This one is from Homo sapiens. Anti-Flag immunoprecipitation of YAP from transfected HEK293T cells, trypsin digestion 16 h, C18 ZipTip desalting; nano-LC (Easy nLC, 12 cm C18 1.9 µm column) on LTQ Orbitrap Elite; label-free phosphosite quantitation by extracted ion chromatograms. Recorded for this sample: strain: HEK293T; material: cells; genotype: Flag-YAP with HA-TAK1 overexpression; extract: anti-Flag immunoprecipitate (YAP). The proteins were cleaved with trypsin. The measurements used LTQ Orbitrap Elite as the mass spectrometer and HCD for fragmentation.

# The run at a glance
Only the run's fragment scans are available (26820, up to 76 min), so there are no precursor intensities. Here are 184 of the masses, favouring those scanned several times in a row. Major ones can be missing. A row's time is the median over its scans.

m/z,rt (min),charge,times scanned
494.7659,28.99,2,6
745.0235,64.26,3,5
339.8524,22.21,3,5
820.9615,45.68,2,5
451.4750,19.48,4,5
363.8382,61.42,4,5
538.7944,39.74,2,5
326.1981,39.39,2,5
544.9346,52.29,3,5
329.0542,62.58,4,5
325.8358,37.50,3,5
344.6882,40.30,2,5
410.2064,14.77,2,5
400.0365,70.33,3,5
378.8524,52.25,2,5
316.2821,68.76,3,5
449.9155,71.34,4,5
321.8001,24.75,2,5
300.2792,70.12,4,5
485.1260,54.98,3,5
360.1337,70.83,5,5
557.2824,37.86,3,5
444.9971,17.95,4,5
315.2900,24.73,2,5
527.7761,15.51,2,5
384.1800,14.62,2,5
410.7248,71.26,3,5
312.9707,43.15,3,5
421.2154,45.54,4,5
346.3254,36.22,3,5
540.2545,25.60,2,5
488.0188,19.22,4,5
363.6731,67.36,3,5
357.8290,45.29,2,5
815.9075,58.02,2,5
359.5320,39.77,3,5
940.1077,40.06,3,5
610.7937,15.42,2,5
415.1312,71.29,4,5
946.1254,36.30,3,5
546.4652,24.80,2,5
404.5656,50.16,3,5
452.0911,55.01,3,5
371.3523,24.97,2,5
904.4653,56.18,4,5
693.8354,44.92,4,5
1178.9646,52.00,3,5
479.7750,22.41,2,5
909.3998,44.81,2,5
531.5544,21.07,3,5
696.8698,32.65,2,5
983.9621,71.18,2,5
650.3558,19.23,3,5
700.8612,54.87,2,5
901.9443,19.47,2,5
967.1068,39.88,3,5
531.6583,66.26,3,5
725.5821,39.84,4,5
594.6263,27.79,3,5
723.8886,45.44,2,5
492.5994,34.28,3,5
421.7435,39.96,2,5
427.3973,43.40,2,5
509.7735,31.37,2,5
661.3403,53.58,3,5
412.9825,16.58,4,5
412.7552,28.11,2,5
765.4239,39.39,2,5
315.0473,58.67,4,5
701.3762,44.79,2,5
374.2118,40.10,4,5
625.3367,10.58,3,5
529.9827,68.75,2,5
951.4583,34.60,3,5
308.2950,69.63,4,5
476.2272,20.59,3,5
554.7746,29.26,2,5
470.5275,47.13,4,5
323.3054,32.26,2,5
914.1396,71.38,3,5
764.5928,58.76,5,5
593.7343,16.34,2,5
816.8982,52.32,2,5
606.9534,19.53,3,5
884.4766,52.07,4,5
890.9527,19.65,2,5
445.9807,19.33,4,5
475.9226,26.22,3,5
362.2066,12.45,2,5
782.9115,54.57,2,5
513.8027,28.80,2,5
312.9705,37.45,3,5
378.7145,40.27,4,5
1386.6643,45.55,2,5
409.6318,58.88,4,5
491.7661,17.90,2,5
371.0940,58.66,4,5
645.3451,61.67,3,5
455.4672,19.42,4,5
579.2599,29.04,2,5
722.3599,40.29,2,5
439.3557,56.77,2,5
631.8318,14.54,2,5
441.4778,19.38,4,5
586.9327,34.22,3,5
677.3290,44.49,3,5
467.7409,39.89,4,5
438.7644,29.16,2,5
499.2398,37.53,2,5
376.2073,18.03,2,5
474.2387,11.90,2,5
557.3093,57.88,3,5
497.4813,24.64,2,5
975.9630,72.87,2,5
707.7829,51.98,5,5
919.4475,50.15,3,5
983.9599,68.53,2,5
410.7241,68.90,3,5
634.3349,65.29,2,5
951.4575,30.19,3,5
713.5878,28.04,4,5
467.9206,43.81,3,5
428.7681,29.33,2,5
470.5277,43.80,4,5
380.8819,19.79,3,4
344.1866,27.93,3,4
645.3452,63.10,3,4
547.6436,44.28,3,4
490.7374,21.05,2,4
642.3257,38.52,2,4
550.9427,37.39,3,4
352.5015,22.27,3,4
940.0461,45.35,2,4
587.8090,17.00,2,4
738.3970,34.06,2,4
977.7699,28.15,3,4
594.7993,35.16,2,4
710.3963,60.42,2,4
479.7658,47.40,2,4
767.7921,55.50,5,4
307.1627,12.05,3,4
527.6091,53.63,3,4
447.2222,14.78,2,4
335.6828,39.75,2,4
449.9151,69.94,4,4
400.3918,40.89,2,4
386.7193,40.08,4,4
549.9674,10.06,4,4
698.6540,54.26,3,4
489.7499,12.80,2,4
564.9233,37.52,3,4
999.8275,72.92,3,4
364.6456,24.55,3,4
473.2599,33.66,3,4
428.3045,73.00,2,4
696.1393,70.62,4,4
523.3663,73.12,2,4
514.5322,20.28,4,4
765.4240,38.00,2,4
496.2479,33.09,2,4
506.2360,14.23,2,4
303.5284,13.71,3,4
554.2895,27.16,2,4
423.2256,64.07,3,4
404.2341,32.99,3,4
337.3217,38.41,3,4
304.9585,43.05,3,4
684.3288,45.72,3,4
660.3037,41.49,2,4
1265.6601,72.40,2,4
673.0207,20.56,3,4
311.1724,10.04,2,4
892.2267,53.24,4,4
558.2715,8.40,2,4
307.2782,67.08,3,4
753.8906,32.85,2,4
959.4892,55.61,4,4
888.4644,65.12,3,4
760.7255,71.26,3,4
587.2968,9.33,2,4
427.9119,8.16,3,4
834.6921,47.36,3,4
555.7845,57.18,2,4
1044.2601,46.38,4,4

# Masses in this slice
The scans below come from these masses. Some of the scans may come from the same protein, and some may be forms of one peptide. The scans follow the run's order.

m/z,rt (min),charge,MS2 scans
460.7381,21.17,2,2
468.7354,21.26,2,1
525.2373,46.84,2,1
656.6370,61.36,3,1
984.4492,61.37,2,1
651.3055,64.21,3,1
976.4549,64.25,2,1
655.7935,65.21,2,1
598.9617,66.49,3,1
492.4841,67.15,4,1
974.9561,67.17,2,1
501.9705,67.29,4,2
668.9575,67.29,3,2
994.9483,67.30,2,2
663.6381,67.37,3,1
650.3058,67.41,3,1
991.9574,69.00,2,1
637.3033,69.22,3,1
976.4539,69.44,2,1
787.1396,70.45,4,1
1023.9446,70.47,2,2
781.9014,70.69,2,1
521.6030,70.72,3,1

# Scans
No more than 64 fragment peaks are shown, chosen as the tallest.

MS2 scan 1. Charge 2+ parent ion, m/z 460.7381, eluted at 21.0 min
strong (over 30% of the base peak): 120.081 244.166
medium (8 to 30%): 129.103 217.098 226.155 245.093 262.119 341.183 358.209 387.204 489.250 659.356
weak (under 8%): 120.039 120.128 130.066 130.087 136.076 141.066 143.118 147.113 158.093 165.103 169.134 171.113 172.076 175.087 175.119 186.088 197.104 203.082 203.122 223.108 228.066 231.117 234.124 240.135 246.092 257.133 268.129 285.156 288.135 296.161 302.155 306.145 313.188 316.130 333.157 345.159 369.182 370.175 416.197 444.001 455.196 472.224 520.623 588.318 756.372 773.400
Best hit: FNAVMNPK, probability 99%
Protein: Transcriptional coactivator YAP1 (YAP1, P46937)
Labelled peaks: 120.081 imm F, 129.103 y1-H2O+, 130.087 y1-NH3+, 143.118 internal AV-CO, 147.113 y1+, 158.093 internal NA-CO, 171.113 internal AV, 186.088 internal NA, 203.122 internal VM-CO, 226.155 y2-H2O+, 231.117 internal VM, 234.124 a2+, 244.166 y2+, 245.093 b2-NH3+, 246.092 internal MN, 262.119 b2+, 285.156 internal NAV, 302.155 internal AVM, 316.130 b3-NH3+, 333.157 b3+, 341.183 y3-NH3+, 345.159 internal VMN, 358.209 y3+, 387.204 y7++, 416.197 internal NAVM, 472.224 y4-NH3+, 489.250 y4+, 588.318 y5+, 659.356 y6+, 756.372 y7-NH3+, 773.400 y7+

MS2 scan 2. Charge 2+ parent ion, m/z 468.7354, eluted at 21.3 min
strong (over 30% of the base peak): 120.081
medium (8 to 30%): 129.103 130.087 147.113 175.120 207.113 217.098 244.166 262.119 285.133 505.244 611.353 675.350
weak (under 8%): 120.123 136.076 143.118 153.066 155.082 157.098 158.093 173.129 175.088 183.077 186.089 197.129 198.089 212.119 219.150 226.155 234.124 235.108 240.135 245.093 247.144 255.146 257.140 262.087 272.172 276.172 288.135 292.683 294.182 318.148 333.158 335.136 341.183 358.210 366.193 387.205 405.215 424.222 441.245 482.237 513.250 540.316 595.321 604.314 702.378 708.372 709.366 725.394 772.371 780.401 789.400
Relative to scan 1, this peptide measures about 15.99 Da heavier. Recurring here: that scan's b2+, b3+, y1+, y2+ and y3+. Shifted by that mass: that scan's y4+ to 505.244, y5+ to 604.314, y6+ to 675.350, y7+ to 789.400.
Best hit: FNAVM[Oxidation]NPK, probability 99%
Protein: Transcriptional coactivator YAP1 (YAP1, P46937)
Labelled peaks: 120.081 imm F, 129.103 y1-H2O+, 130.087 y1-NH3+, 147.113 y1+, 158.093 internal NA-CO, 186.089 internal NA, 226.155 y2-H2O+, 234.124 a2+, 244.166 y2+, 245.093 b2-NH3+, 262.087 internal M[Oxidation]N, 262.119 b2+, 318.148 internal AVM[Oxidation], 333.158 b3+, 341.183 y3-NH3+, 358.210 y3+, 441.245 y4-CH4SO+, 505.244 y4+, 540.316 y5-CH4SO+, 604.314 y5+, 611.353 y6-CH4SO+, 675.350 y6+, 725.394 y7-CH4SO+, 772.371 y7-NH3+, 789.400 y7+

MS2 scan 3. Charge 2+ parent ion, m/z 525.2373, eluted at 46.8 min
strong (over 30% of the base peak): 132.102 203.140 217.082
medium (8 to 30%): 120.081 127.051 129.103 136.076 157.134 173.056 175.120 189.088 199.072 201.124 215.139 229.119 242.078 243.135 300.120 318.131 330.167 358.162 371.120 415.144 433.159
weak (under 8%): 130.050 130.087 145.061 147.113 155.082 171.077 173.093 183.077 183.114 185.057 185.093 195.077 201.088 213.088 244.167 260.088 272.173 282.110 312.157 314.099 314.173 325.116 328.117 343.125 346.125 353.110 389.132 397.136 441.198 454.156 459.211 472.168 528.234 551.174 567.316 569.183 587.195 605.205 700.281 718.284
Best hit: GDSETDLEAL, probability 99%
Protein: Transcriptional coactivator YAP1 (YAP1, P46937)
Labelled peaks: 132.102 y1+, 145.061 a2+, 173.056 b2+, 203.140 y2+, 242.078 b3-H2O+, 260.088 b3+, 300.120 internal SET-H2O, 312.157 internal TDL-H2O, 314.173 y3-H2O+, 318.131 internal SET, 328.117 internal ETD-H2O, 330.167 internal TDL, 346.125 internal ETD, 358.162 internal DLE, 371.120 b4-H2O+, 389.132 b4+, 433.159 internal DSET, 459.211 internal ETDL, 472.168 b5-H2O+, 587.195 b6-H2O+, 605.205 b6+, 700.281 b7-H2O+

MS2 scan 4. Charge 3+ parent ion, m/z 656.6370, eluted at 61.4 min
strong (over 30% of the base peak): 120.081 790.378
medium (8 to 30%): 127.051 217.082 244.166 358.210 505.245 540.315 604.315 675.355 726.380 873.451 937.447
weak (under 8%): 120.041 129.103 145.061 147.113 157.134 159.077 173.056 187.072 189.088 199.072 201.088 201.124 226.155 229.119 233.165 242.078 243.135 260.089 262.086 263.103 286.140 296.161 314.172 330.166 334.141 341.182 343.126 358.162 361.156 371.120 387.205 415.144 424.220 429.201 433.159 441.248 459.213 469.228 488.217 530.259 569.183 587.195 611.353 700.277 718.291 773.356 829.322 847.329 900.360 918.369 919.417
Against scan 2, the neutral mass is about 1031.43 Da heavier. Shared peaks include that scan's y1+, y2+, y3+, y4+, y5+ and y6+.
Best hit: GDSETDLEALFN[Deamidated]AVM[Oxidation]NPK, probability 99%
Protein: Transcriptional coactivator YAP1 (YAP1, P46937)
Labelled peaks: 120.081 imm F, 129.103 y1-H2O+, 145.061 a2+, 147.113 y1+, 159.077 internal N[Deamidated]A-CO, 173.056 b2+, 187.072 internal N[Deamidated]A, 189.088 internal SE-CO, 199.072 internal SE-H2O, 201.088 internal EA, 201.124 internal DL-CO, 217.082 internal SE, 226.155 y2-H2O+, 229.119 internal DL, 242.078 b3-H2O+, 243.135 internal LE, 244.166 y2+, 260.089 b3+, 262.086 internal M[Oxidation]N, 263.103 internal FN[Deamidated], 286.140 internal N[Deamidated]AV, 296.161 internal LEA-H2O, 314.172 internal LEA, 330.166 internal TDL, 334.141 internal FN[Deamidated]A, 341.182 y3-NH3+, 358.162 internal DLE, 358.210 y3+, 361.156 internal VM[Oxidation]N, 371.120 b4-H2O+, 429.201 internal DLEA, 433.159 internal DSET, 441.248 y4-CH4SO+, 459.213 internal ETDL, 469.228 y8++, 488.217 y4-NH3+, 505.245 y4+, 540.315 y5-CH4SO+, 587.195 b6-H2O+, 604.315 y5+, 611.353 y6-CH4SO+, 675.355 y6+, 700.277 b7-H2O+, 718.291 b7+, 726.380 y7-CH4SO+, 773.356 y7-NH3+, 790.378 y7+, 829.322 b8-H2O+, 847.329 b8+, 873.451 y8-CH4SO+, 900.360 b9-H2O+, 918.369 b9+, 937.447 y8+

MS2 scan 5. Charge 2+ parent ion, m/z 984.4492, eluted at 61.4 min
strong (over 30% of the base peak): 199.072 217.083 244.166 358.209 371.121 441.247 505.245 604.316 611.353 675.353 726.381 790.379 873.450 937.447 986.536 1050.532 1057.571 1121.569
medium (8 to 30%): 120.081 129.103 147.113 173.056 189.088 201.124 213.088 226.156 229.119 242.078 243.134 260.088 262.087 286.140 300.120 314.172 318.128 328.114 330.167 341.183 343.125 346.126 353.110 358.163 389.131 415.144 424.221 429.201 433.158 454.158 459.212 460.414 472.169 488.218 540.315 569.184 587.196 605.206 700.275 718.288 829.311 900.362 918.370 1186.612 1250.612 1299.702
The same neutral mass as scan 4, at another charge and at about the same time. Recurring here: scan 4's y1+, y2+, y3+, y4+, y5+, y6+, y7+ and y8+.
Best hit: GDSETDLEALFN[Deamidated]AVM[Oxidation]NPK, probability 99%
Protein: Transcriptional coactivator YAP1 (YAP1, P46937)
Labelled peaks: 120.081 imm F, 129.103 y1-H2O+, 147.113 y1+, 173.056 b2+, 189.088 internal SE-CO, 199.072 internal SE-H2O, 201.124 internal DL-CO, 217.083 internal SE, 226.156 y2-H2O+, 229.119 internal DL, 242.078 b3-H2O+, 243.134 internal LE, 244.166 y2+, 260.088 b3+, 262.087 internal M[Oxidation]N, 286.140 internal N[Deamidated]AV, 300.120 internal SET-H2O, 314.172 internal LEA, 318.128 internal SET, 328.114 internal ETD-H2O, 330.167 internal TDL, 341.183 y3-NH3+, 346.126 internal ETD, 358.163 internal DLE, 358.209 y3+, 371.121 b4-H2O+, 389.131 b4+, 429.201 internal DLEA, 433.158 internal DSET, 441.247 y4-CH4SO+, 459.212 internal ETDL, 472.169 b5-H2O+, 488.218 y4-NH3+, 505.245 y4+, 540.315 y5-CH4SO+, 587.196 b6-H2O+, 604.316 y5+, 605.206 b6+, 611.353 y6-CH4SO+, 675.353 y6+, 700.275 b7-H2O+, 718.288 b7+, 726.381 y7-CH4SO+, 790.379 y7+, 873.450 y8-CH4SO+, 900.362 b9-H2O+, 918.370 b9+, 937.447 y8+, 986.536 y9-CH4SO+, 1050.532 y9+, 1057.571 y10-CH4SO+, 1121.569 y10+, 1186.612 y11-CH4SO+, 1250.612 y11+, 1299.702 y12-CH4SO+

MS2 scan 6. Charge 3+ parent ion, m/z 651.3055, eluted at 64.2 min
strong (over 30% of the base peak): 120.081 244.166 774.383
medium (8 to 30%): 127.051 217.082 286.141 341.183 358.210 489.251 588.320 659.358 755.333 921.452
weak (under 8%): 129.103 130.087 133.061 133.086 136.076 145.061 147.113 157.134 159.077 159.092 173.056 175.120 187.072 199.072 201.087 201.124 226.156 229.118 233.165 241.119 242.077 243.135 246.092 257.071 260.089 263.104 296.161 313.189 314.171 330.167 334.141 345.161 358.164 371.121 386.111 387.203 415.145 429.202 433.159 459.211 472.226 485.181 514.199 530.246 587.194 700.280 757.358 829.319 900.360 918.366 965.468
Compared with scan 5, this peptide measures about 15.99 Da lighter. Shared peaks include that scan's b2+, b3+, b9+, y1+, y2+ and y3+. Shifted by that mass: scan 5's y4+ to 489.251, y5+ to 588.320, y6+ to 659.358, y7+ to 774.383, y8+ to 921.452.
Best hit: GDSETDLEALFN[Deamidated]AVMNPK, probability 99%
Protein: Transcriptional coactivator YAP1 (YAP1, P46937)
Labelled peaks: 120.081 imm F, 129.103 y1-H2O+, 130.087 y1-NH3+, 145.061 a2+, 147.113 y1+, 159.077 internal N[Deamidated]A-CO, 173.056 b2+, 187.072 internal N[Deamidated]A, 199.072 internal SE-H2O, 201.087 internal EA, 201.124 internal DL-CO, 217.082 internal SE, 226.156 y2-H2O+, 229.118 internal DL, 242.077 b3-H2O+, 243.135 internal LE, 244.166 y2+, 246.092 internal MN, 260.089 b3+, 263.104 internal FN[Deamidated], 286.141 internal N[Deamidated]AV, 296.161 internal LEA-H2O, 314.171 internal LEA, 330.167 internal TDL, 334.141 internal FN[Deamidated]A, 341.183 y3-NH3+, 345.161 internal VMN, 358.164 internal DLE, 358.210 y3+, 371.121 b4-H2O+, 429.202 internal DLEA, 433.159 internal DSET, 459.211 internal ETDL, 472.226 y4-NH3+, 489.251 y4+, 587.194 b6-H2O+, 588.320 y5+, 659.358 y6+, 700.280 b7-H2O+, 757.358 y7-NH3+, 774.383 y7+, 829.319 b8-H2O+, 900.360 b9-H2O+, 918.366 b9+, 921.452 y8+

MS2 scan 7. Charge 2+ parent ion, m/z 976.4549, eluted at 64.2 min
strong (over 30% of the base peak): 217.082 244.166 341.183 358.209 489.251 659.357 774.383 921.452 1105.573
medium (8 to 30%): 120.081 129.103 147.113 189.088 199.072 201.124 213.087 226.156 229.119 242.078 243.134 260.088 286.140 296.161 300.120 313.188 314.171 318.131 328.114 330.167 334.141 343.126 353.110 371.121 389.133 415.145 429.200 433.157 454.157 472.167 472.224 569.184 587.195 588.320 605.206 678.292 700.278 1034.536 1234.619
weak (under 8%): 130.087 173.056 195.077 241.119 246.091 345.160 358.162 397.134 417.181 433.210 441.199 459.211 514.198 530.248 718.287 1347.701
Same neutral mass as scan 6, at another charge and at about the same time. Shared peaks include scan 6's y1+, y2+, y3+, y4+, y5+, y6+, y7+ and y8+.
Best hit: GDSETDLEALFN[Deamidated]AVMNPK, probability 99%
Protein: Transcriptional coactivator YAP1 (YAP1, P46937)
Labelled peaks: 120.081 imm F, 129.103 y1-H2O+, 130.087 y1-NH3+, 147.113 y1+, 173.056 b2+, 189.088 internal SE-CO, 199.072 internal SE-H2O, 201.124 internal DL-CO, 217.082 internal SE, 226.156 y2-H2O+, 229.119 internal DL, 242.078 b3-H2O+, 243.134 internal LE, 244.166 y2+, 246.091 internal MN, 260.088 b3+, 286.140 internal N[Deamidated]AV, 296.161 internal LEA-H2O, 300.120 internal SET-H2O, 314.171 internal LEA, 318.131 internal SET, 330.167 internal TDL, 334.141 internal FN[Deamidated]A, 341.183 y3-NH3+, 345.160 internal VMN, 358.162 internal DLE, 358.209 y3+, 371.121 b4-H2O+, 389.133 b4+, 417.181 internal N[Deamidated]AVM, 429.200 internal DLEA, 433.157 internal DSET, 433.210 internal FN[Deamidated]AV, 459.211 internal ETDL, 472.167 b5-H2O+, 472.224 y4-NH3+, 489.251 y4+, 587.195 b6-H2O+, 588.320 y5+, 605.206 b6+, 659.357 y6+, 700.278 b7-H2O+, 718.287 b7+, 774.383 y7+, 921.452 y8+, 1034.536 y9+, 1105.573 y10+, 1234.619 y11+, 1347.701 y12+

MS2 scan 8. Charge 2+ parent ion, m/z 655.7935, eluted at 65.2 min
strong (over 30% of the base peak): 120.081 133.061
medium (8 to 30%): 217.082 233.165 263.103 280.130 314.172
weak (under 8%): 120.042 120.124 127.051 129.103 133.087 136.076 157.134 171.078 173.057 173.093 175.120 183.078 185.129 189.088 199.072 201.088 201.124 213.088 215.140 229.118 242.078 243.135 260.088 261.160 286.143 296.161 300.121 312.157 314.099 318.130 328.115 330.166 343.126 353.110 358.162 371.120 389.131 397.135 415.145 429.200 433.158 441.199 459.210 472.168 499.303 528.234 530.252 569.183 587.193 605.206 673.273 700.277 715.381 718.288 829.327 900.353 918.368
Against scan 3, the neutral mass is about 261.11 Da heavier. The peaks in common include scan 3's b2+, b3+, b4+ and b6+.
Best hit: GDSETDLEALFN, probability 99%
Protein: Transcriptional coactivator YAP1 (YAP1, P46937)
Labelled peaks: 120.081 imm F, 133.061 y1+, 157.134 internal AL-CO, 173.057 b2+, 173.093 internal EA-CO, 183.078 internal EA-H2O, 185.129 internal AL, 189.088 internal SE-CO, 199.072 internal SE-H2O, 201.088 internal EA, 201.124 internal DL-CO, 215.140 internal LE-CO, 217.082 internal SE, 229.118 internal DL, 233.165 internal LF-CO, 242.078 b3-H2O+, 243.135 internal LE, 260.088 b3+, 261.160 internal LF, 263.103 y2-NH3+, 280.130 y2+, 296.161 internal LEA-H2O, 300.121 internal SET-H2O, 312.157 internal TDL-H2O, 314.172 internal LEA, 318.130 internal SET, 330.166 internal TDL, 358.162 internal DLE, 371.120 b4-H2O+, 389.131 b4+, 429.200 internal DLEA, 433.158 internal DSET, 459.210 internal ETDL, 472.168 b5-H2O+, 587.193 b6-H2O+, 605.206 b6+, 700.277 b7-H2O+, 718.288 b7+, 829.327 b8-H2O+, 900.353 b9-H2O+, 918.368 b9+

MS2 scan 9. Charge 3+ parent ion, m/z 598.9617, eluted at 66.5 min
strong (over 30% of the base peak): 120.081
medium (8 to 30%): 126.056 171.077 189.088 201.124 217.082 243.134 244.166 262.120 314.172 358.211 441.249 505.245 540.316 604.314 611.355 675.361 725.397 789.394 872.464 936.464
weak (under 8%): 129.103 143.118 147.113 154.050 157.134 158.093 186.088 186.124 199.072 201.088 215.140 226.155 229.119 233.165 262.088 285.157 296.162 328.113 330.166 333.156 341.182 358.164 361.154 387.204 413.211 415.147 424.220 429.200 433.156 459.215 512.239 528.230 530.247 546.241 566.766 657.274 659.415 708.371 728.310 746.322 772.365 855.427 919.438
Against scan 2, this peptide measures about 858.41 Da heavier. Recurring here: scan 2's y1+, y2+, y3+, y4+, y5+ and y7+.
Best hit: SETDLEALFNAVM[Oxidation]NPK, probability 99%
Protein: Transcriptional coactivator YAP1 (YAP1, P46937)
Labelled peaks: 120.081 imm F, 129.103 y1-H2O+, 147.113 y1+, 158.093 internal NA-CO, 186.088 internal NA, 189.088 a2+, 199.072 b2-H2O+, 201.088 internal EA, 201.124 internal DL-CO, 215.140 internal LE-CO, 217.082 b2+, 226.155 y2-H2O+, 229.119 internal DL, 243.134 internal LE, 244.166 y2+, 262.088 internal M[Oxidation]N, 262.120 internal FN, 285.157 internal NAV, 296.162 internal LEA-H2O, 314.172 internal LEA, 330.166 internal TDL, 333.156 internal FNA, 341.182 y3-NH3+, 358.164 internal DLE, 358.211 y3+, 361.154 internal VM[Oxidation]N, 415.147 b4-H2O+, 429.200 internal DLEA, 433.156 b4+, 441.249 y4-CH4SO+, 505.245 y4+, 528.230 b5-H2O+, 540.316 y5-CH4SO+, 546.241 b5+, 604.314 y5+, 611.355 y6-CH4SO+, 657.274 b6-H2O+, 725.397 y7-CH4SO+, 728.310 b7-H2O+, 746.322 b7+, 772.365 y7-NH3+, 789.394 y7+, 872.464 y8-CH4SO+, 919.438 y8-NH3+, 936.464 y8+

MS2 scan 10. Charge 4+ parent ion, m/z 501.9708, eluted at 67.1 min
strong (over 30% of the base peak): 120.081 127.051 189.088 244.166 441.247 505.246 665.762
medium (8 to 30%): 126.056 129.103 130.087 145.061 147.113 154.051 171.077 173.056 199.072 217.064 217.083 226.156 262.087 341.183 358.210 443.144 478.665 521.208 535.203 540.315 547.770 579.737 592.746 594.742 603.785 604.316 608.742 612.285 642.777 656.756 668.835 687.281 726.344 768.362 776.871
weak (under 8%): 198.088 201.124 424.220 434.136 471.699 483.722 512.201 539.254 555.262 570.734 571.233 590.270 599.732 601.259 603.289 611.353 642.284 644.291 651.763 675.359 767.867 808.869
Relative to scan 4, this peptide measures about 36.96 Da heavier. Shared peaks include that scan's b2+, y1+, y2+, y3+, y4+ and y5+.
Best hit: GDSETDLEALFNAVM[Oxidation]NPK, carrying a calcium ion in place of two protons (+37.947 Da) at an undetermined site, probability 90%
Protein: Transcriptional coactivator YAP1 (YAP1, P46937)
Labelled peaks: 120.081 imm F, 129.103 y1-H2O+, 130.087 y1-NH3+, 145.061 a2+, 147.113 y1+, 173.056 b2+, 226.156 y2-H2O+, 244.166 y2+, 341.183 y3-NH3+, 358.210 y3+, 441.247 y4-CH4SO+, 505.246 y4+, 540.315 y5-CH4SO+, 604.316 y5+, 611.353 y6-CH4SO+, 644.291 y11++, 776.871 y14-CH4SO++, 808.869 y14++

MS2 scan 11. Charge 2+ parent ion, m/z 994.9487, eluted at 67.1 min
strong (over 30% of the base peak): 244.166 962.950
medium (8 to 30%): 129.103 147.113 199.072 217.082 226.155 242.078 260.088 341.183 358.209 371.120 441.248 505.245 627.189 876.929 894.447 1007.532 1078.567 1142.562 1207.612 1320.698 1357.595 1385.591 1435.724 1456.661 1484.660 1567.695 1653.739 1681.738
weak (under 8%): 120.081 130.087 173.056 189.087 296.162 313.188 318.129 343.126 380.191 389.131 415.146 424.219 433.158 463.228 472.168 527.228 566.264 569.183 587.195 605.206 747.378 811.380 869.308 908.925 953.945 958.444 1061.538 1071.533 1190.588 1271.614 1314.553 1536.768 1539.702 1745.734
Best hit: no peptide assigned

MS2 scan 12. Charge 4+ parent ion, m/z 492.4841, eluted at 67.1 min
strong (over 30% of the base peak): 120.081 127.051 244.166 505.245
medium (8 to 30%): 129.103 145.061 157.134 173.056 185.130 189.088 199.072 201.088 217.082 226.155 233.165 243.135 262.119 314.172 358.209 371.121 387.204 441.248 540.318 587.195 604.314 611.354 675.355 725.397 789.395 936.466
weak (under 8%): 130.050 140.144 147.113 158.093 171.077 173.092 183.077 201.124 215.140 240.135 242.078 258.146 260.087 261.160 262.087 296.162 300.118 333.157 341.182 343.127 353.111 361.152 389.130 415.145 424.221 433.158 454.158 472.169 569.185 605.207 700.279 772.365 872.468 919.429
Against scan 5, the neutral mass is about 0.98 Da lighter. Shared peaks include that scan's b4+, b6+, y1+, y2+, y3+, y4+, y5+ and y6+. Moved by the same mass: that scan's y7+ to 789.395, y8+ to 936.466.
Best hit: GDSETDLEALFNAVM[Oxidation]NPK, probability 99%
Protein: Transcriptional coactivator YAP1 (YAP1, P46937)
Labelled peaks: 120.081 imm F, 129.103 y1-H2O+, 145.061 a2+, 147.113 y1+, 157.134 internal AL-CO, 173.056 b2+, 173.092 internal EA-CO, 183.077 internal EA-H2O, 185.130 internal AL, 189.088 internal SE-CO, 199.072 internal SE-H2O, 201.088 internal EA, 215.140 internal LE-CO, 217.082 internal SE, 226.155 y2-H2O+, 233.165 internal LF-CO, 242.078 b3-H2O+, 243.135 internal LE, 244.166 y2+, 260.087 b3+, 261.160 internal LF, 262.087 internal M[Oxidation]N, 262.119 internal FN, 296.162 internal LEA-H2O, 314.172 internal LEA, 333.157 internal FNA, 341.182 y3-NH3+, 358.209 y3+, 361.152 internal VM[Oxidation]N, 371.121 b4-H2O+, 389.130 b4+, 433.158 internal DSET, 441.248 y4-CH4SO+, 472.169 b5-H2O+, 505.245 y4+, 540.318 y5-CH4SO+, 587.195 b6-H2O+, 604.314 y5+, 605.207 b6+, 611.354 y6-CH4SO+, 675.355 y6+, 700.279 b7-H2O+, 725.397 y7-CH4SO+, 772.365 y7-NH3+, 789.395 y7+, 872.468 y8-CH4SO+, 919.429 y8-NH3+, 936.466 y8+

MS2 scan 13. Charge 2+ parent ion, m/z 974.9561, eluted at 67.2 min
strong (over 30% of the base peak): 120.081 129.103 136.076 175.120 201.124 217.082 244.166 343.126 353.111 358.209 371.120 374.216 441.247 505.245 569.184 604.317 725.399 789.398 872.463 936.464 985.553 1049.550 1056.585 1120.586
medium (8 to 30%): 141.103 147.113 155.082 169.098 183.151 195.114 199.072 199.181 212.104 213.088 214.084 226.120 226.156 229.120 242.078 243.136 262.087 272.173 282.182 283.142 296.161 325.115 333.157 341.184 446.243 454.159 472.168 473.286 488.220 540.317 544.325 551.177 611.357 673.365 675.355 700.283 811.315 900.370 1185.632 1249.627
Best hit: GD[Dehydrated]SETDLEALFNAVM[Oxidation]NPK, probability 40%; else GDS[Dehydrated]ETDLEALFNAVM[Oxidation]NPK, probability 30%; else GDSE[Dehydrated]TDLEALFNAVM[Oxidation]NPK, probability 10%; else GDSET[Dehydrated]DLEALFNAVM[Oxidation]NPK, probability 5%
Too few site-determining ions to place the modification firmly.
Protein: Transcriptional coactivator YAP1 (YAP1, P46937)
Labelled peaks (top candidate): 120.081 imm F, 129.103 y1-H2O+, 147.113 y1+, 199.072 internal SE-H2O, 201.124 internal DL-CO, 212.104 internal NP, 214.084 a3+, 217.082 internal SE, 226.156 y2-H2O+, 229.120 internal DL, 242.078 b3+, 243.136 internal LE, 244.166 y2+, 262.087 internal M[Oxidation]N, 333.157 internal FNA, 341.184 y3-NH3+, 343.126 a4+, 353.111 b4-H2O+, 358.209 y3+, 371.120 b4+, 441.247 y4-CH4SO+, 446.243 internal ALFN, 454.159 b5-H2O+, 472.168 b5+, 488.220 y4-NH3+, 505.245 y4+, 540.317 y5-CH4SO+, 569.184 b6-H2O+, 604.317 y5+, 611.357 y6-CH4SO+, 675.355 y6+, 700.283 b7+, 725.399 y7-CH4SO+, 789.398 y7+, 811.315 b8-H2O+, 872.463 y8-CH4SO+, 900.370 b9+, 936.464 y8+, 985.553 y9-CH4SO+, 1049.550 y9+, 1056.585 y10-CH4SO+, 1120.586 y10+, 1185.632 y11-CH4SO+, 1249.627 y11+

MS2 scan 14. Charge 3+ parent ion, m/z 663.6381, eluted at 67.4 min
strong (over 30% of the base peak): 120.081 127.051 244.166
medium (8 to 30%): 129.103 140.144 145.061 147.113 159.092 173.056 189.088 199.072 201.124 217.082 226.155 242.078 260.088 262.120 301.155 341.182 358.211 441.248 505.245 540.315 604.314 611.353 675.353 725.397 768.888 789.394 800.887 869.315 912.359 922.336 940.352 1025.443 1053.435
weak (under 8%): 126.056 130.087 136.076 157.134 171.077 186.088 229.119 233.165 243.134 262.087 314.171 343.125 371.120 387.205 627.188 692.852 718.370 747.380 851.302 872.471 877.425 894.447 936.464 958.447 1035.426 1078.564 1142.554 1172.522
Against scan 12, this peptide measures about 21.99 Da heavier. The peaks in common include that scan's y1+, y2+, y3+, y4+, y5+, y6+, y7+ and y8+. Shifted by that mass: that scan's b6+ to 627.188.
Best hit: GDSETDLEALFNAVM[Oxidation]NPK + a sodium ion in place of a proton (+21.982 Da) (site open), probability 90%
Protein: Transcriptional coactivator YAP1 (YAP1, P46937)
Labelled peaks: 120.081 imm F, 129.103 y1-H2O+, 130.087 y1-NH3+, 145.061 a2+, 147.113 y1+, 173.056 b2+, 186.088 internal NA, 189.088 internal SE-CO, 199.072 internal SE-H2O, 217.082 internal SE, 226.155 y2-H2O+, 242.078 b3-H2O+, 243.134 internal LE, 244.166 y2+, 260.088 b3+, 262.087 internal M[Oxidation]N, 262.120 internal FN, 314.171 internal LEA, 341.182 y3-NH3+, 358.211 y3+, 371.120 b4-H2O+, 441.248 y4-CH4SO+, 505.245 y4+, 540.315 y5-CH4SO+, 604.314 y5+, 611.353 y6-CH4SO+, 627.188 b6+, 675.353 y6+, 725.397 y7-CH4SO+, 768.888 y14-CH4SO++, 789.394 y7+, 800.887 y14++, 851.302 b8-H2O+, 869.315 b8+, 872.471 y8-CH4SO+, 912.359 a9+, 922.336 b9-H2O+, 936.464 y8+, 940.352 b9+, 1025.443 a10+, 1035.426 b10-H2O+, 1053.435 b10+

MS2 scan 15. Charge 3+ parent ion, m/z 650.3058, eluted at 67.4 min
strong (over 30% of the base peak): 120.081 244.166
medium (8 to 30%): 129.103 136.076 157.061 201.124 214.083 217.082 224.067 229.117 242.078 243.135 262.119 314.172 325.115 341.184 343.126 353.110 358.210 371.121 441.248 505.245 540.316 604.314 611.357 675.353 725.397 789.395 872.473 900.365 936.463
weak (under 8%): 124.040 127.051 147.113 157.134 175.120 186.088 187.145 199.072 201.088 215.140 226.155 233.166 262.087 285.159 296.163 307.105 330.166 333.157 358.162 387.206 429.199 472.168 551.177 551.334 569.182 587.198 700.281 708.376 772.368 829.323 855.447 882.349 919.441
Best hit: GD[Dehydrated]SETDLEALFNAVM[Oxidation]NPK, probability 45%; else GDS[Dehydrated]ETDLEALFNAVM[Oxidation]NPK, probability 35%
Too few site-determining ions to place the modification firmly.
Protein: Transcriptional coactivator YAP1 (YAP1, P46937)
Labelled peaks (top candidate): 120.081 imm F, 127.051 a2+, 129.103 y1-H2O+, 147.113 y1+, 186.088 internal NA, 199.072 internal SE-H2O, 201.088 internal EA, 201.124 internal DL-CO, 214.083 a3+, 215.140 internal LE-CO, 217.082 internal SE, 224.067 b3-H2O+, 226.155 y2-H2O+, 229.117 internal DL, 242.078 b3+, 243.135 internal LE, 244.166 y2+, 262.087 internal M[Oxidation]N, 262.119 internal FN, 285.159 internal NAV, 296.163 internal LEA-H2O, 314.172 internal LEA, 330.166 internal TDL, 333.157 internal FNA, 341.184 y3-NH3+, 343.126 a4+, 353.110 b4-H2O+, 358.162 internal DLE, 358.210 y3+, 371.121 b4+, 429.199 internal DLEA, 441.248 y4-CH4SO+, 472.168 b5+, 505.245 y4+, 540.316 y5-CH4SO+, 569.182 b6-H2O+, 587.198 b6+, 604.314 y5+, 611.357 y6-CH4SO+, 675.353 y6+, 700.281 b7+, 725.397 y7-CH4SO+, 772.368 y7-NH3+, 789.395 y7+, 829.323 b8+, 882.349 b9-H2O+, 900.365 b9+, 919.441 y8-NH3+, 936.463 y8+

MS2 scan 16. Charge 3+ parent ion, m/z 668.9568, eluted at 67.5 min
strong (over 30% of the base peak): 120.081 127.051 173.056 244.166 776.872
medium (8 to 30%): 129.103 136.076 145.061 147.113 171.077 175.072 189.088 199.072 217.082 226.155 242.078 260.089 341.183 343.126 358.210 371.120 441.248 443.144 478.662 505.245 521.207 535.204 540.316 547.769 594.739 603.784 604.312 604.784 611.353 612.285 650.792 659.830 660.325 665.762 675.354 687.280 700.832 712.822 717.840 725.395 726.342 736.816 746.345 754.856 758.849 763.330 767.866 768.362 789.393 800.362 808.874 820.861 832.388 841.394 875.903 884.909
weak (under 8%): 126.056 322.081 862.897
The same neutral mass as scan 10, in a different charge state and at about the same time. The peaks in common include scan 10's b2+, y1+, y2+, y3+, y4+, y5+ and y14++.
Best hit: GDSETDLEALFNAVM[Oxidation]NPK, carrying a calcium ion in place of two protons (+37.947 Da) at an undetermined site, probability 90%
Protein: Transcriptional coactivator YAP1 (YAP1, P46937)
Labelled peaks: 120.081 imm F, 129.103 y1-H2O+, 145.061 a2+, 147.113 y1+, 173.056 b2+, 226.155 y2-H2O+, 242.078 b3-H2O+, 244.166 y2+, 260.089 b3+, 341.183 y3-NH3+, 358.210 y3+, 371.120 b4-H2O+, 441.248 y4-CH4SO+, 505.245 y4+, 540.316 y5-CH4SO+, 604.312 y5+, 611.353 y6-CH4SO+, 675.354 y6+, 700.832 y12++, 725.395 y7-CH4SO+, 776.872 y14-CH4SO++, 789.393 y7+, 800.362 y14-NH3++, 808.874 y14++

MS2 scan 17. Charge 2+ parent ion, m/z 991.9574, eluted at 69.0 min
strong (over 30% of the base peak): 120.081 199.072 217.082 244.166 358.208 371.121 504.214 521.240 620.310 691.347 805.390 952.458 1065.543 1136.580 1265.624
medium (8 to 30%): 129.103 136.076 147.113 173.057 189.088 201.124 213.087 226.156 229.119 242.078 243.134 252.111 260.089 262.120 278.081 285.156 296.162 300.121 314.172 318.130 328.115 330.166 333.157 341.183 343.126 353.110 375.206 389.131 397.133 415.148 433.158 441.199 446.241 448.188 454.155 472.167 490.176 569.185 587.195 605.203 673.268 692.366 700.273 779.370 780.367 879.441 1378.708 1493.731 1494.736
Against scan 12, this peptide measures about 15.99 Da heavier. Recurring here: scan 12's b2+, b3+, b4+, b6+, y1+, y2+ and y3+. Shifted by that mass: that scan's y4+ to 521.240, y5+ to 620.310, y6+ to 691.347, y7+ to 805.390, y8+ to 952.458.
Best hit: GDSETDLEALFNAVM[Dioxidation]NPK, probability 90%
Protein: Transcriptional coactivator YAP1 (YAP1, P46937)
Labelled peaks: 120.081 imm F, 129.103 y1-H2O+, 147.113 y1+, 173.057 b2+, 189.088 internal SE-CO, 199.072 internal SE-H2O, 201.124 internal DL-CO, 217.082 internal SE, 226.156 y2-H2O+, 229.119 internal DL, 242.078 b3-H2O+, 243.134 internal LE, 244.166 y2+, 260.089 b3+, 262.120 internal FN, 278.081 internal M[Dioxidation]N, 285.156 internal NAV, 296.162 internal LEA-H2O, 300.121 internal SET-H2O, 314.172 internal LEA, 318.130 internal SET, 330.166 internal TDL, 333.157 internal FNA, 341.183 y3-NH3+, 358.208 y3+, 371.121 b4-H2O+, 375.206 internal LFN, 389.131 b4+, 433.158 internal DSET, 446.241 internal ALFN, 448.188 internal NAVM[Dioxidation], 472.167 b5-H2O+, 490.176 b5+, 504.214 y4-NH3+, 521.240 y4+, 587.195 b6-H2O+, 605.203 b6+, 620.310 y5+, 691.347 y6+, 805.390 y7+, 952.458 y8+, 1065.543 y9+, 1136.580 y10+, 1265.624 y11+, 1378.708 y12+, 1493.731 y13+, 1494.736 y13+ isotope

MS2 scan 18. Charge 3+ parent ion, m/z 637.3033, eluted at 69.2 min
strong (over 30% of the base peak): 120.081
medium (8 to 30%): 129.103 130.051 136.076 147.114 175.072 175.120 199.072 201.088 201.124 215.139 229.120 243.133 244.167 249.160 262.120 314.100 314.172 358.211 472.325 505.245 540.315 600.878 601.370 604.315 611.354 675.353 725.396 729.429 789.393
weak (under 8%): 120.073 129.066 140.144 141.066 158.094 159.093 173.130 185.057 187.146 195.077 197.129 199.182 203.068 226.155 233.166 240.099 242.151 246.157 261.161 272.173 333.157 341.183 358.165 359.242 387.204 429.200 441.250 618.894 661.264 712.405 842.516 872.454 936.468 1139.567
Against scan 12, this peptide measures about 57.02 Da lighter. Recurring here: that scan's y1+, y2+, y3+, y4+, y5+, y6+, y7+ and y8+. Shifted by that mass: scan 12's b3+ to 203.068 (b2+ here).
Best hit: DSETDLEALFNAVM[Oxidation]NPK, probability 99%
Protein: Transcriptional coactivator YAP1 (YAP1, P46937)
Labelled peaks: 120.081 imm F, 129.103 y1-H2O+, 147.114 y1+, 175.072 a2+, 185.057 b2-H2O+, 203.068 b2+, 226.155 y2-H2O+, 244.167 y2+, 314.100 b3-H2O+, 314.172 internal LEA, 333.157 internal FNA, 341.183 y3-NH3+, 358.165 internal DLE, 358.211 y3+, 429.200 internal DLEA, 441.250 y4-CH4SO+, 505.245 y4+, 540.315 y5-CH4SO+, 604.315 y5+, 611.354 y6-CH4SO+, 661.264 b6+, 675.353 y6+, 725.396 y7-CH4SO+, 789.393 y7+, 936.468 y8+

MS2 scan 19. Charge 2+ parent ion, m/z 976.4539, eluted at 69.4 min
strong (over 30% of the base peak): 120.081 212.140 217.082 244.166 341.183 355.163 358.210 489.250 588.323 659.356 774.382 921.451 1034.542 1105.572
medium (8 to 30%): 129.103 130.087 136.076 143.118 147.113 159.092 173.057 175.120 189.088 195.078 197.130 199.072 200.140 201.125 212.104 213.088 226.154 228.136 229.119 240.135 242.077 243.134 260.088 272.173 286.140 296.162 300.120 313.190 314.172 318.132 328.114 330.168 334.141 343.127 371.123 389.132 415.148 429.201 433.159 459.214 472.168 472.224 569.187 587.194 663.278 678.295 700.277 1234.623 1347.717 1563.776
The same neutral mass as scan 6, in a different charge state, but 5 min later. The peaks in common include scan 6's y1+, y2+, y3+, y4+, y5+, y6+, y7+ and y8+.
Best hit: GDSETDLEALFN[Deamidated]AVMNPK, probability 99%
Protein: Transcriptional coactivator YAP1 (YAP1, P46937)
Labelled peaks: 120.081 imm F, 129.103 y1-H2O+, 130.087 y1-NH3+, 147.113 y1+, 173.057 b2+, 189.088 internal SE-CO, 199.072 internal SE-H2O, 201.125 internal DL-CO, 212.104 internal NP, 217.082 internal SE, 226.154 y2-H2O+, 229.119 internal DL, 242.077 b3-H2O+, 243.134 internal LE, 244.166 y2+, 260.088 b3+, 286.140 internal N[Deamidated]AV, 296.162 internal LEA-H2O, 300.120 internal SET-H2O, 314.172 internal LEA, 318.132 internal SET, 330.168 internal TDL, 334.141 internal FN[Deamidated]A, 341.183 y3-NH3+, 358.210 y3+, 371.123 b4-H2O+, 389.132 b4+, 429.201 internal DLEA, 433.159 internal DSET, 472.168 b5-H2O+, 472.224 y4-NH3+, 489.250 y4+, 587.194 b6-H2O+, 588.323 y5+, 659.356 y6+, 700.277 b7-H2O+, 774.382 y7+, 921.451 y8+, 1034.542 y9+, 1105.572 y10+, 1234.623 y11+, 1563.776 y14+

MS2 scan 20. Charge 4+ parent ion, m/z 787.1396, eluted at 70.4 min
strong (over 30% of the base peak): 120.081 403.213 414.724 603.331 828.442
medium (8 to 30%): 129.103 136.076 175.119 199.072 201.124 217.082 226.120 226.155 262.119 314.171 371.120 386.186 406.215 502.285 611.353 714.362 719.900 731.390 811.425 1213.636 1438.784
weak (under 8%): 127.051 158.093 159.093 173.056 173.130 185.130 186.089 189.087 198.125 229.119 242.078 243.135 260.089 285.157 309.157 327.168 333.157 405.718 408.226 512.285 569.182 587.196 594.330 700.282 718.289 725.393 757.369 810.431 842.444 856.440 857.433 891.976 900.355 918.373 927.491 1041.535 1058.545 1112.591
Relative to scan 8, the neutral mass is about 1834.96 Da heavier. Shared peaks include scan 8's b2+, b3+, b7+ and b9+.
Best hit: GDSETDLEALFNAVMNPKTANVPQTVPMR, probability 99%
Protein: Transcriptional coactivator YAP1 (YAP1, P46937)
Labelled peaks: 120.081 imm F, 158.093 y1-NH3+, 173.056 b2+, 173.130 internal TV-CO, 175.119 y1+, 185.130 internal AL, 186.089 internal NA, 189.087 internal SE-CO, 198.125 internal PQ-CO, 199.072 internal SE-H2O, 201.124 internal TV, 217.082 internal SE, 226.120 internal PQ, 226.155 internal PK, 229.119 internal DL, 242.078 b3-H2O+, 243.135 y4-NH3++, 260.089 b3+, 262.119 internal FN, 285.157 internal NAV, 309.157 internal PQT-H2O, 314.171 internal LEA, 327.168 internal PQT, 333.157 internal FNA, 371.120 b4-H2O+, 386.186 y3-NH3+, 403.213 y3+, 405.718 y7-H2O++, 406.215 y7-NH3++, 414.724 y7++, 502.285 y4+, 512.285 internal PKTAN, 587.196 b6-H2O+, 603.331 y5+, 611.353 internal PKTANV, 700.282 b7-H2O+, 714.362 y6-NH3+, 718.289 b7+, 719.900 y13++, 731.390 y6+, 810.431 y7-H2O+, 828.442 y7+, 842.444 y15++, 891.976 y16++, 900.355 b9-H2O+, 918.373 b9+, 1112.591 y10+, 1213.636 y11+, 1438.784 y13+

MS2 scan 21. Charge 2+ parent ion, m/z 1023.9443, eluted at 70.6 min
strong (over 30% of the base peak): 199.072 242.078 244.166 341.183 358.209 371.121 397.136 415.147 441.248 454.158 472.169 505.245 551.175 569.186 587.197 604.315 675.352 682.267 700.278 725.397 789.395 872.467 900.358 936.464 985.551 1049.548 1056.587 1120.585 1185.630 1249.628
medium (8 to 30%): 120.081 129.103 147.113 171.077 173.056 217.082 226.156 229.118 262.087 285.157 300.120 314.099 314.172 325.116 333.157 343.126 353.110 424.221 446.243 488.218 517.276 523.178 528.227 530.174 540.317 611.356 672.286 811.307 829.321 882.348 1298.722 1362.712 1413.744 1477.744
Against scan 12, this peptide measures about 79.97 Da heavier. The peaks in common include scan 12's y1+, y2+, y3+, y4+, y5+, y6+, y7+ and y8+.
Best hit: GDS[Phospho]ETDLEALFNAVM[Oxidation]NPK, probability 95%
Protein: Transcriptional coactivator YAP1 (YAP1, P46937)
Labelled peaks: 120.081 imm F, 129.103 y1-H2O+, 147.113 y1+, 173.056 b2+, 199.072 internal TD-H2O, 217.082 internal TD, 226.156 y2-H2O+, 229.118 internal DL, 242.078 b3-H3PO4+, 244.166 y2+, 262.087 internal M[Oxidation]N, 285.157 internal NAV, 314.172 internal LEA, 333.157 internal FNA, 341.183 y3-NH3+, 358.209 y3+, 371.121 b4-H3PO4+, 441.248 y4-CH4SO+, 446.243 internal ALFN, 472.169 b5-H3PO4+, 488.218 y4-NH3+, 505.245 y4+, 540.317 y5-CH4SO+, 587.197 b6-H3PO4+, 604.315 y5+, 611.356 y6-CH4SO+, 675.352 y6+, 700.278 b7-H3PO4+, 725.397 y7-CH4SO+, 789.395 y7+, 829.321 b8-H3PO4+, 872.467 y8-CH4SO+, 900.358 b9-H3PO4+, 936.464 y8+, 985.551 y9-CH4SO+, 1049.548 y9+, 1056.587 y10-CH4SO+, 1120.585 y10+, 1185.630 y11-CH4SO+, 1249.628 y11+, 1298.722 y12-CH4SO+, 1362.712 y12+, 1413.744 y13-CH4SO+, 1477.744 y13+

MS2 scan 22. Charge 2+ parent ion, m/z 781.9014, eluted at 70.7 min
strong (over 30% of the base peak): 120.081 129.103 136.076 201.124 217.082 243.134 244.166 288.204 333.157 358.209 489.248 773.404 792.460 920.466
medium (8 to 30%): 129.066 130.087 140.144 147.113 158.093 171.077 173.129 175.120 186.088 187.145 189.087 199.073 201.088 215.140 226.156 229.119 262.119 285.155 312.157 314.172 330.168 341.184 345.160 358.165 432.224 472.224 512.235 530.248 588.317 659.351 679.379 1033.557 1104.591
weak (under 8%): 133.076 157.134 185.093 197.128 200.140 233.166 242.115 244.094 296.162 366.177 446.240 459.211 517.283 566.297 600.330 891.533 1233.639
Against scan 1, the neutral mass is about 642.33 Da heavier. Recurring here: scan 1's y1+, y2+, y3+, y4+, y5+, y6+ and y7+.
Best hit: TDLEALFNAVMNPK, probability 99%
Protein: Transcriptional coactivator YAP1 (YAP1, P46937)
Labelled peaks: 120.081 imm F, 129.103 y1-H2O+, 130.087 y1-NH3+, 147.113 y1+, 158.093 internal NA-CO, 186.088 internal NA, 189.087 a2+, 199.073 b2-H2O+, 201.088 internal EA, 201.124 internal DL-CO, 215.140 internal LE-CO, 217.082 b2+, 226.156 y2-H2O+, 229.119 internal DL, 243.134 internal LE, 244.166 y2+, 262.119 internal FN, 285.155 internal NAV, 296.162 internal LEA-H2O, 312.157 b3-H2O+, 314.172 internal LEA, 330.168 b3+, 333.157 internal FNA, 341.184 y3-NH3+, 345.160 internal VMN, 358.165 internal DLE, 358.209 y3+, 432.224 internal FNAV, 446.240 internal ALFN, 459.211 b4+, 472.224 y4-NH3+, 489.248 y4+, 512.235 b5-H2O+, 517.283 y9++, 530.248 b5+, 588.317 y5+, 659.351 y6+, 773.404 y7+, 920.466 y8+, 1033.557 y9+, 1104.591 y10+, 1233.639 y11+

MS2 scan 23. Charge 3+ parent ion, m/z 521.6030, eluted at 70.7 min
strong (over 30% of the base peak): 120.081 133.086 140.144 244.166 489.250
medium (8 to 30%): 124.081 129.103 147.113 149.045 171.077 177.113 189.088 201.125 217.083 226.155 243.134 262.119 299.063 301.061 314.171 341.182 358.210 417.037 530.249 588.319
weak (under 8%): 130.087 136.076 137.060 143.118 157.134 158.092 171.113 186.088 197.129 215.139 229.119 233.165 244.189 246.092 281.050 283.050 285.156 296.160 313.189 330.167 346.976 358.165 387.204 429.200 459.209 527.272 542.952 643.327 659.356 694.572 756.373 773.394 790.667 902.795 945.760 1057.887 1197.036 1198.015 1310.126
Same neutral mass as scan 22, at another charge and at about the same time. Shared peaks include that scan's b5+, y1+, y2+, y3+, y4+, y5+, y6+ and y7+.
Best hit: TDLEALFNAVMNPK, probability 99%
Protein: Transcriptional coactivator YAP1 (YAP1, P46937)
Labelled peaks: 120.081 imm F, 129.103 y1-H2O+, 130.087 y1-NH3+, 143.118 internal AV-CO, 147.113 y1+, 158.092 internal NA-CO, 171.113 internal AV, 186.088 internal NA, 189.088 a2+, 201.125 internal DL-CO, 215.139 internal LE-CO, 217.083 b2+, 226.155 y2-H2O+, 229.119 internal DL, 243.134 internal LE, 244.166 y2+, 246.092 internal MN, 262.119 internal FN, 285.156 internal NAV, 296.160 internal LEA-H2O, 314.171 internal LEA, 330.167 b3+, 341.182 y3-NH3+, 358.165 internal DLE, 358.210 y3+, 387.204 y7++, 429.200 internal DLEA, 459.209 b4+, 489.250 y4+, 530.249 b5+, 588.319 y5+, 643.327 b6+, 659.356 y6+, 756.373 y7-NH3+, 773.394 y7+

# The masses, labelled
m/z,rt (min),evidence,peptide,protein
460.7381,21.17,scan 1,FNAVMNPK,YAP1
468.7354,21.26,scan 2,FNAVM[Oxidation]NPK,YAP1
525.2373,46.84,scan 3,GDSETDLEAL,YAP1
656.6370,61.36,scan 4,GDSETDLEALFN[Deamidated]AVM[Oxidation]NPK,YAP1
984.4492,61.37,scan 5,GDSETDLEALFN[Deamidated]AVM[Oxidation]NPK,YAP1
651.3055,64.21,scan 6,GDSETDLEALFN[Deamidated]AVMNPK,YAP1
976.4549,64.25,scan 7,GDSETDLEALFN[Deamidated]AVMNPK,YAP1
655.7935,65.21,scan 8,GDSETDLEALFN,YAP1
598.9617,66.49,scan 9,SETDLEALFNAVM[Oxidation]NPK,YAP1
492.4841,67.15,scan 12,GDSETDLEALFNAVM[Oxidation]NPK,YAP1
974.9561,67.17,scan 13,GD[Dehydrated]SETDLEALFNAVM[Oxidation]NPK (site uncertain),YAP1
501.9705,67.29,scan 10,GDSETDLEALFNAVM[Oxidation]NPK with a calcium ion in place of two protons (+37.947 Da); the site is not settled,YAP1
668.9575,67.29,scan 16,GDSETDLEALFNAVM[Oxidation]NPK with a calcium ion in place of two protons (+37.947 Da) (unlocalised),YAP1
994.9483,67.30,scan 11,unassigned,-
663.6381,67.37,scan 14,GDSETDLEALFNAVM[Oxidation]NPK + a sodium ion in place of a proton (+21.982 Da) (site open),YAP1
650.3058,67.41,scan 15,GD[Dehydrated]SETDLEALFNAVM[Oxidation]NPK (site uncertain),YAP1
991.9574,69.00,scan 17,GDSETDLEALFNAVM[Dioxidation]NPK,YAP1
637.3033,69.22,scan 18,DSETDLEALFNAVM[Oxidation]NPK,YAP1
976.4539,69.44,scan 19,GDSETDLEALFN[Deamidated]AVMNPK,YAP1
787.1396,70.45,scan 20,GDSETDLEALFNAVMNPKTANVPQTVPMR,YAP1
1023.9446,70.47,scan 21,GDS[Phospho]ETDLEALFNAVM[Oxidation]NPK,YAP1
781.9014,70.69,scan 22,TDLEALFNAVMNPK,YAP1
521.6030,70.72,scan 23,TDLEALFNAVMNPK,YAP1

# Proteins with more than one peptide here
- Scans 1, 2, 3, 4, 5, 6, 7, 8, 9, 10, 12, 13, 14, 15, 16, 17, 18, 19, 20, 21, 22 and 23: 8 peptides of Transcriptional coactivator YAP1 (YAP1, P46937). These scans cover residues 59-87 of its 504 residues.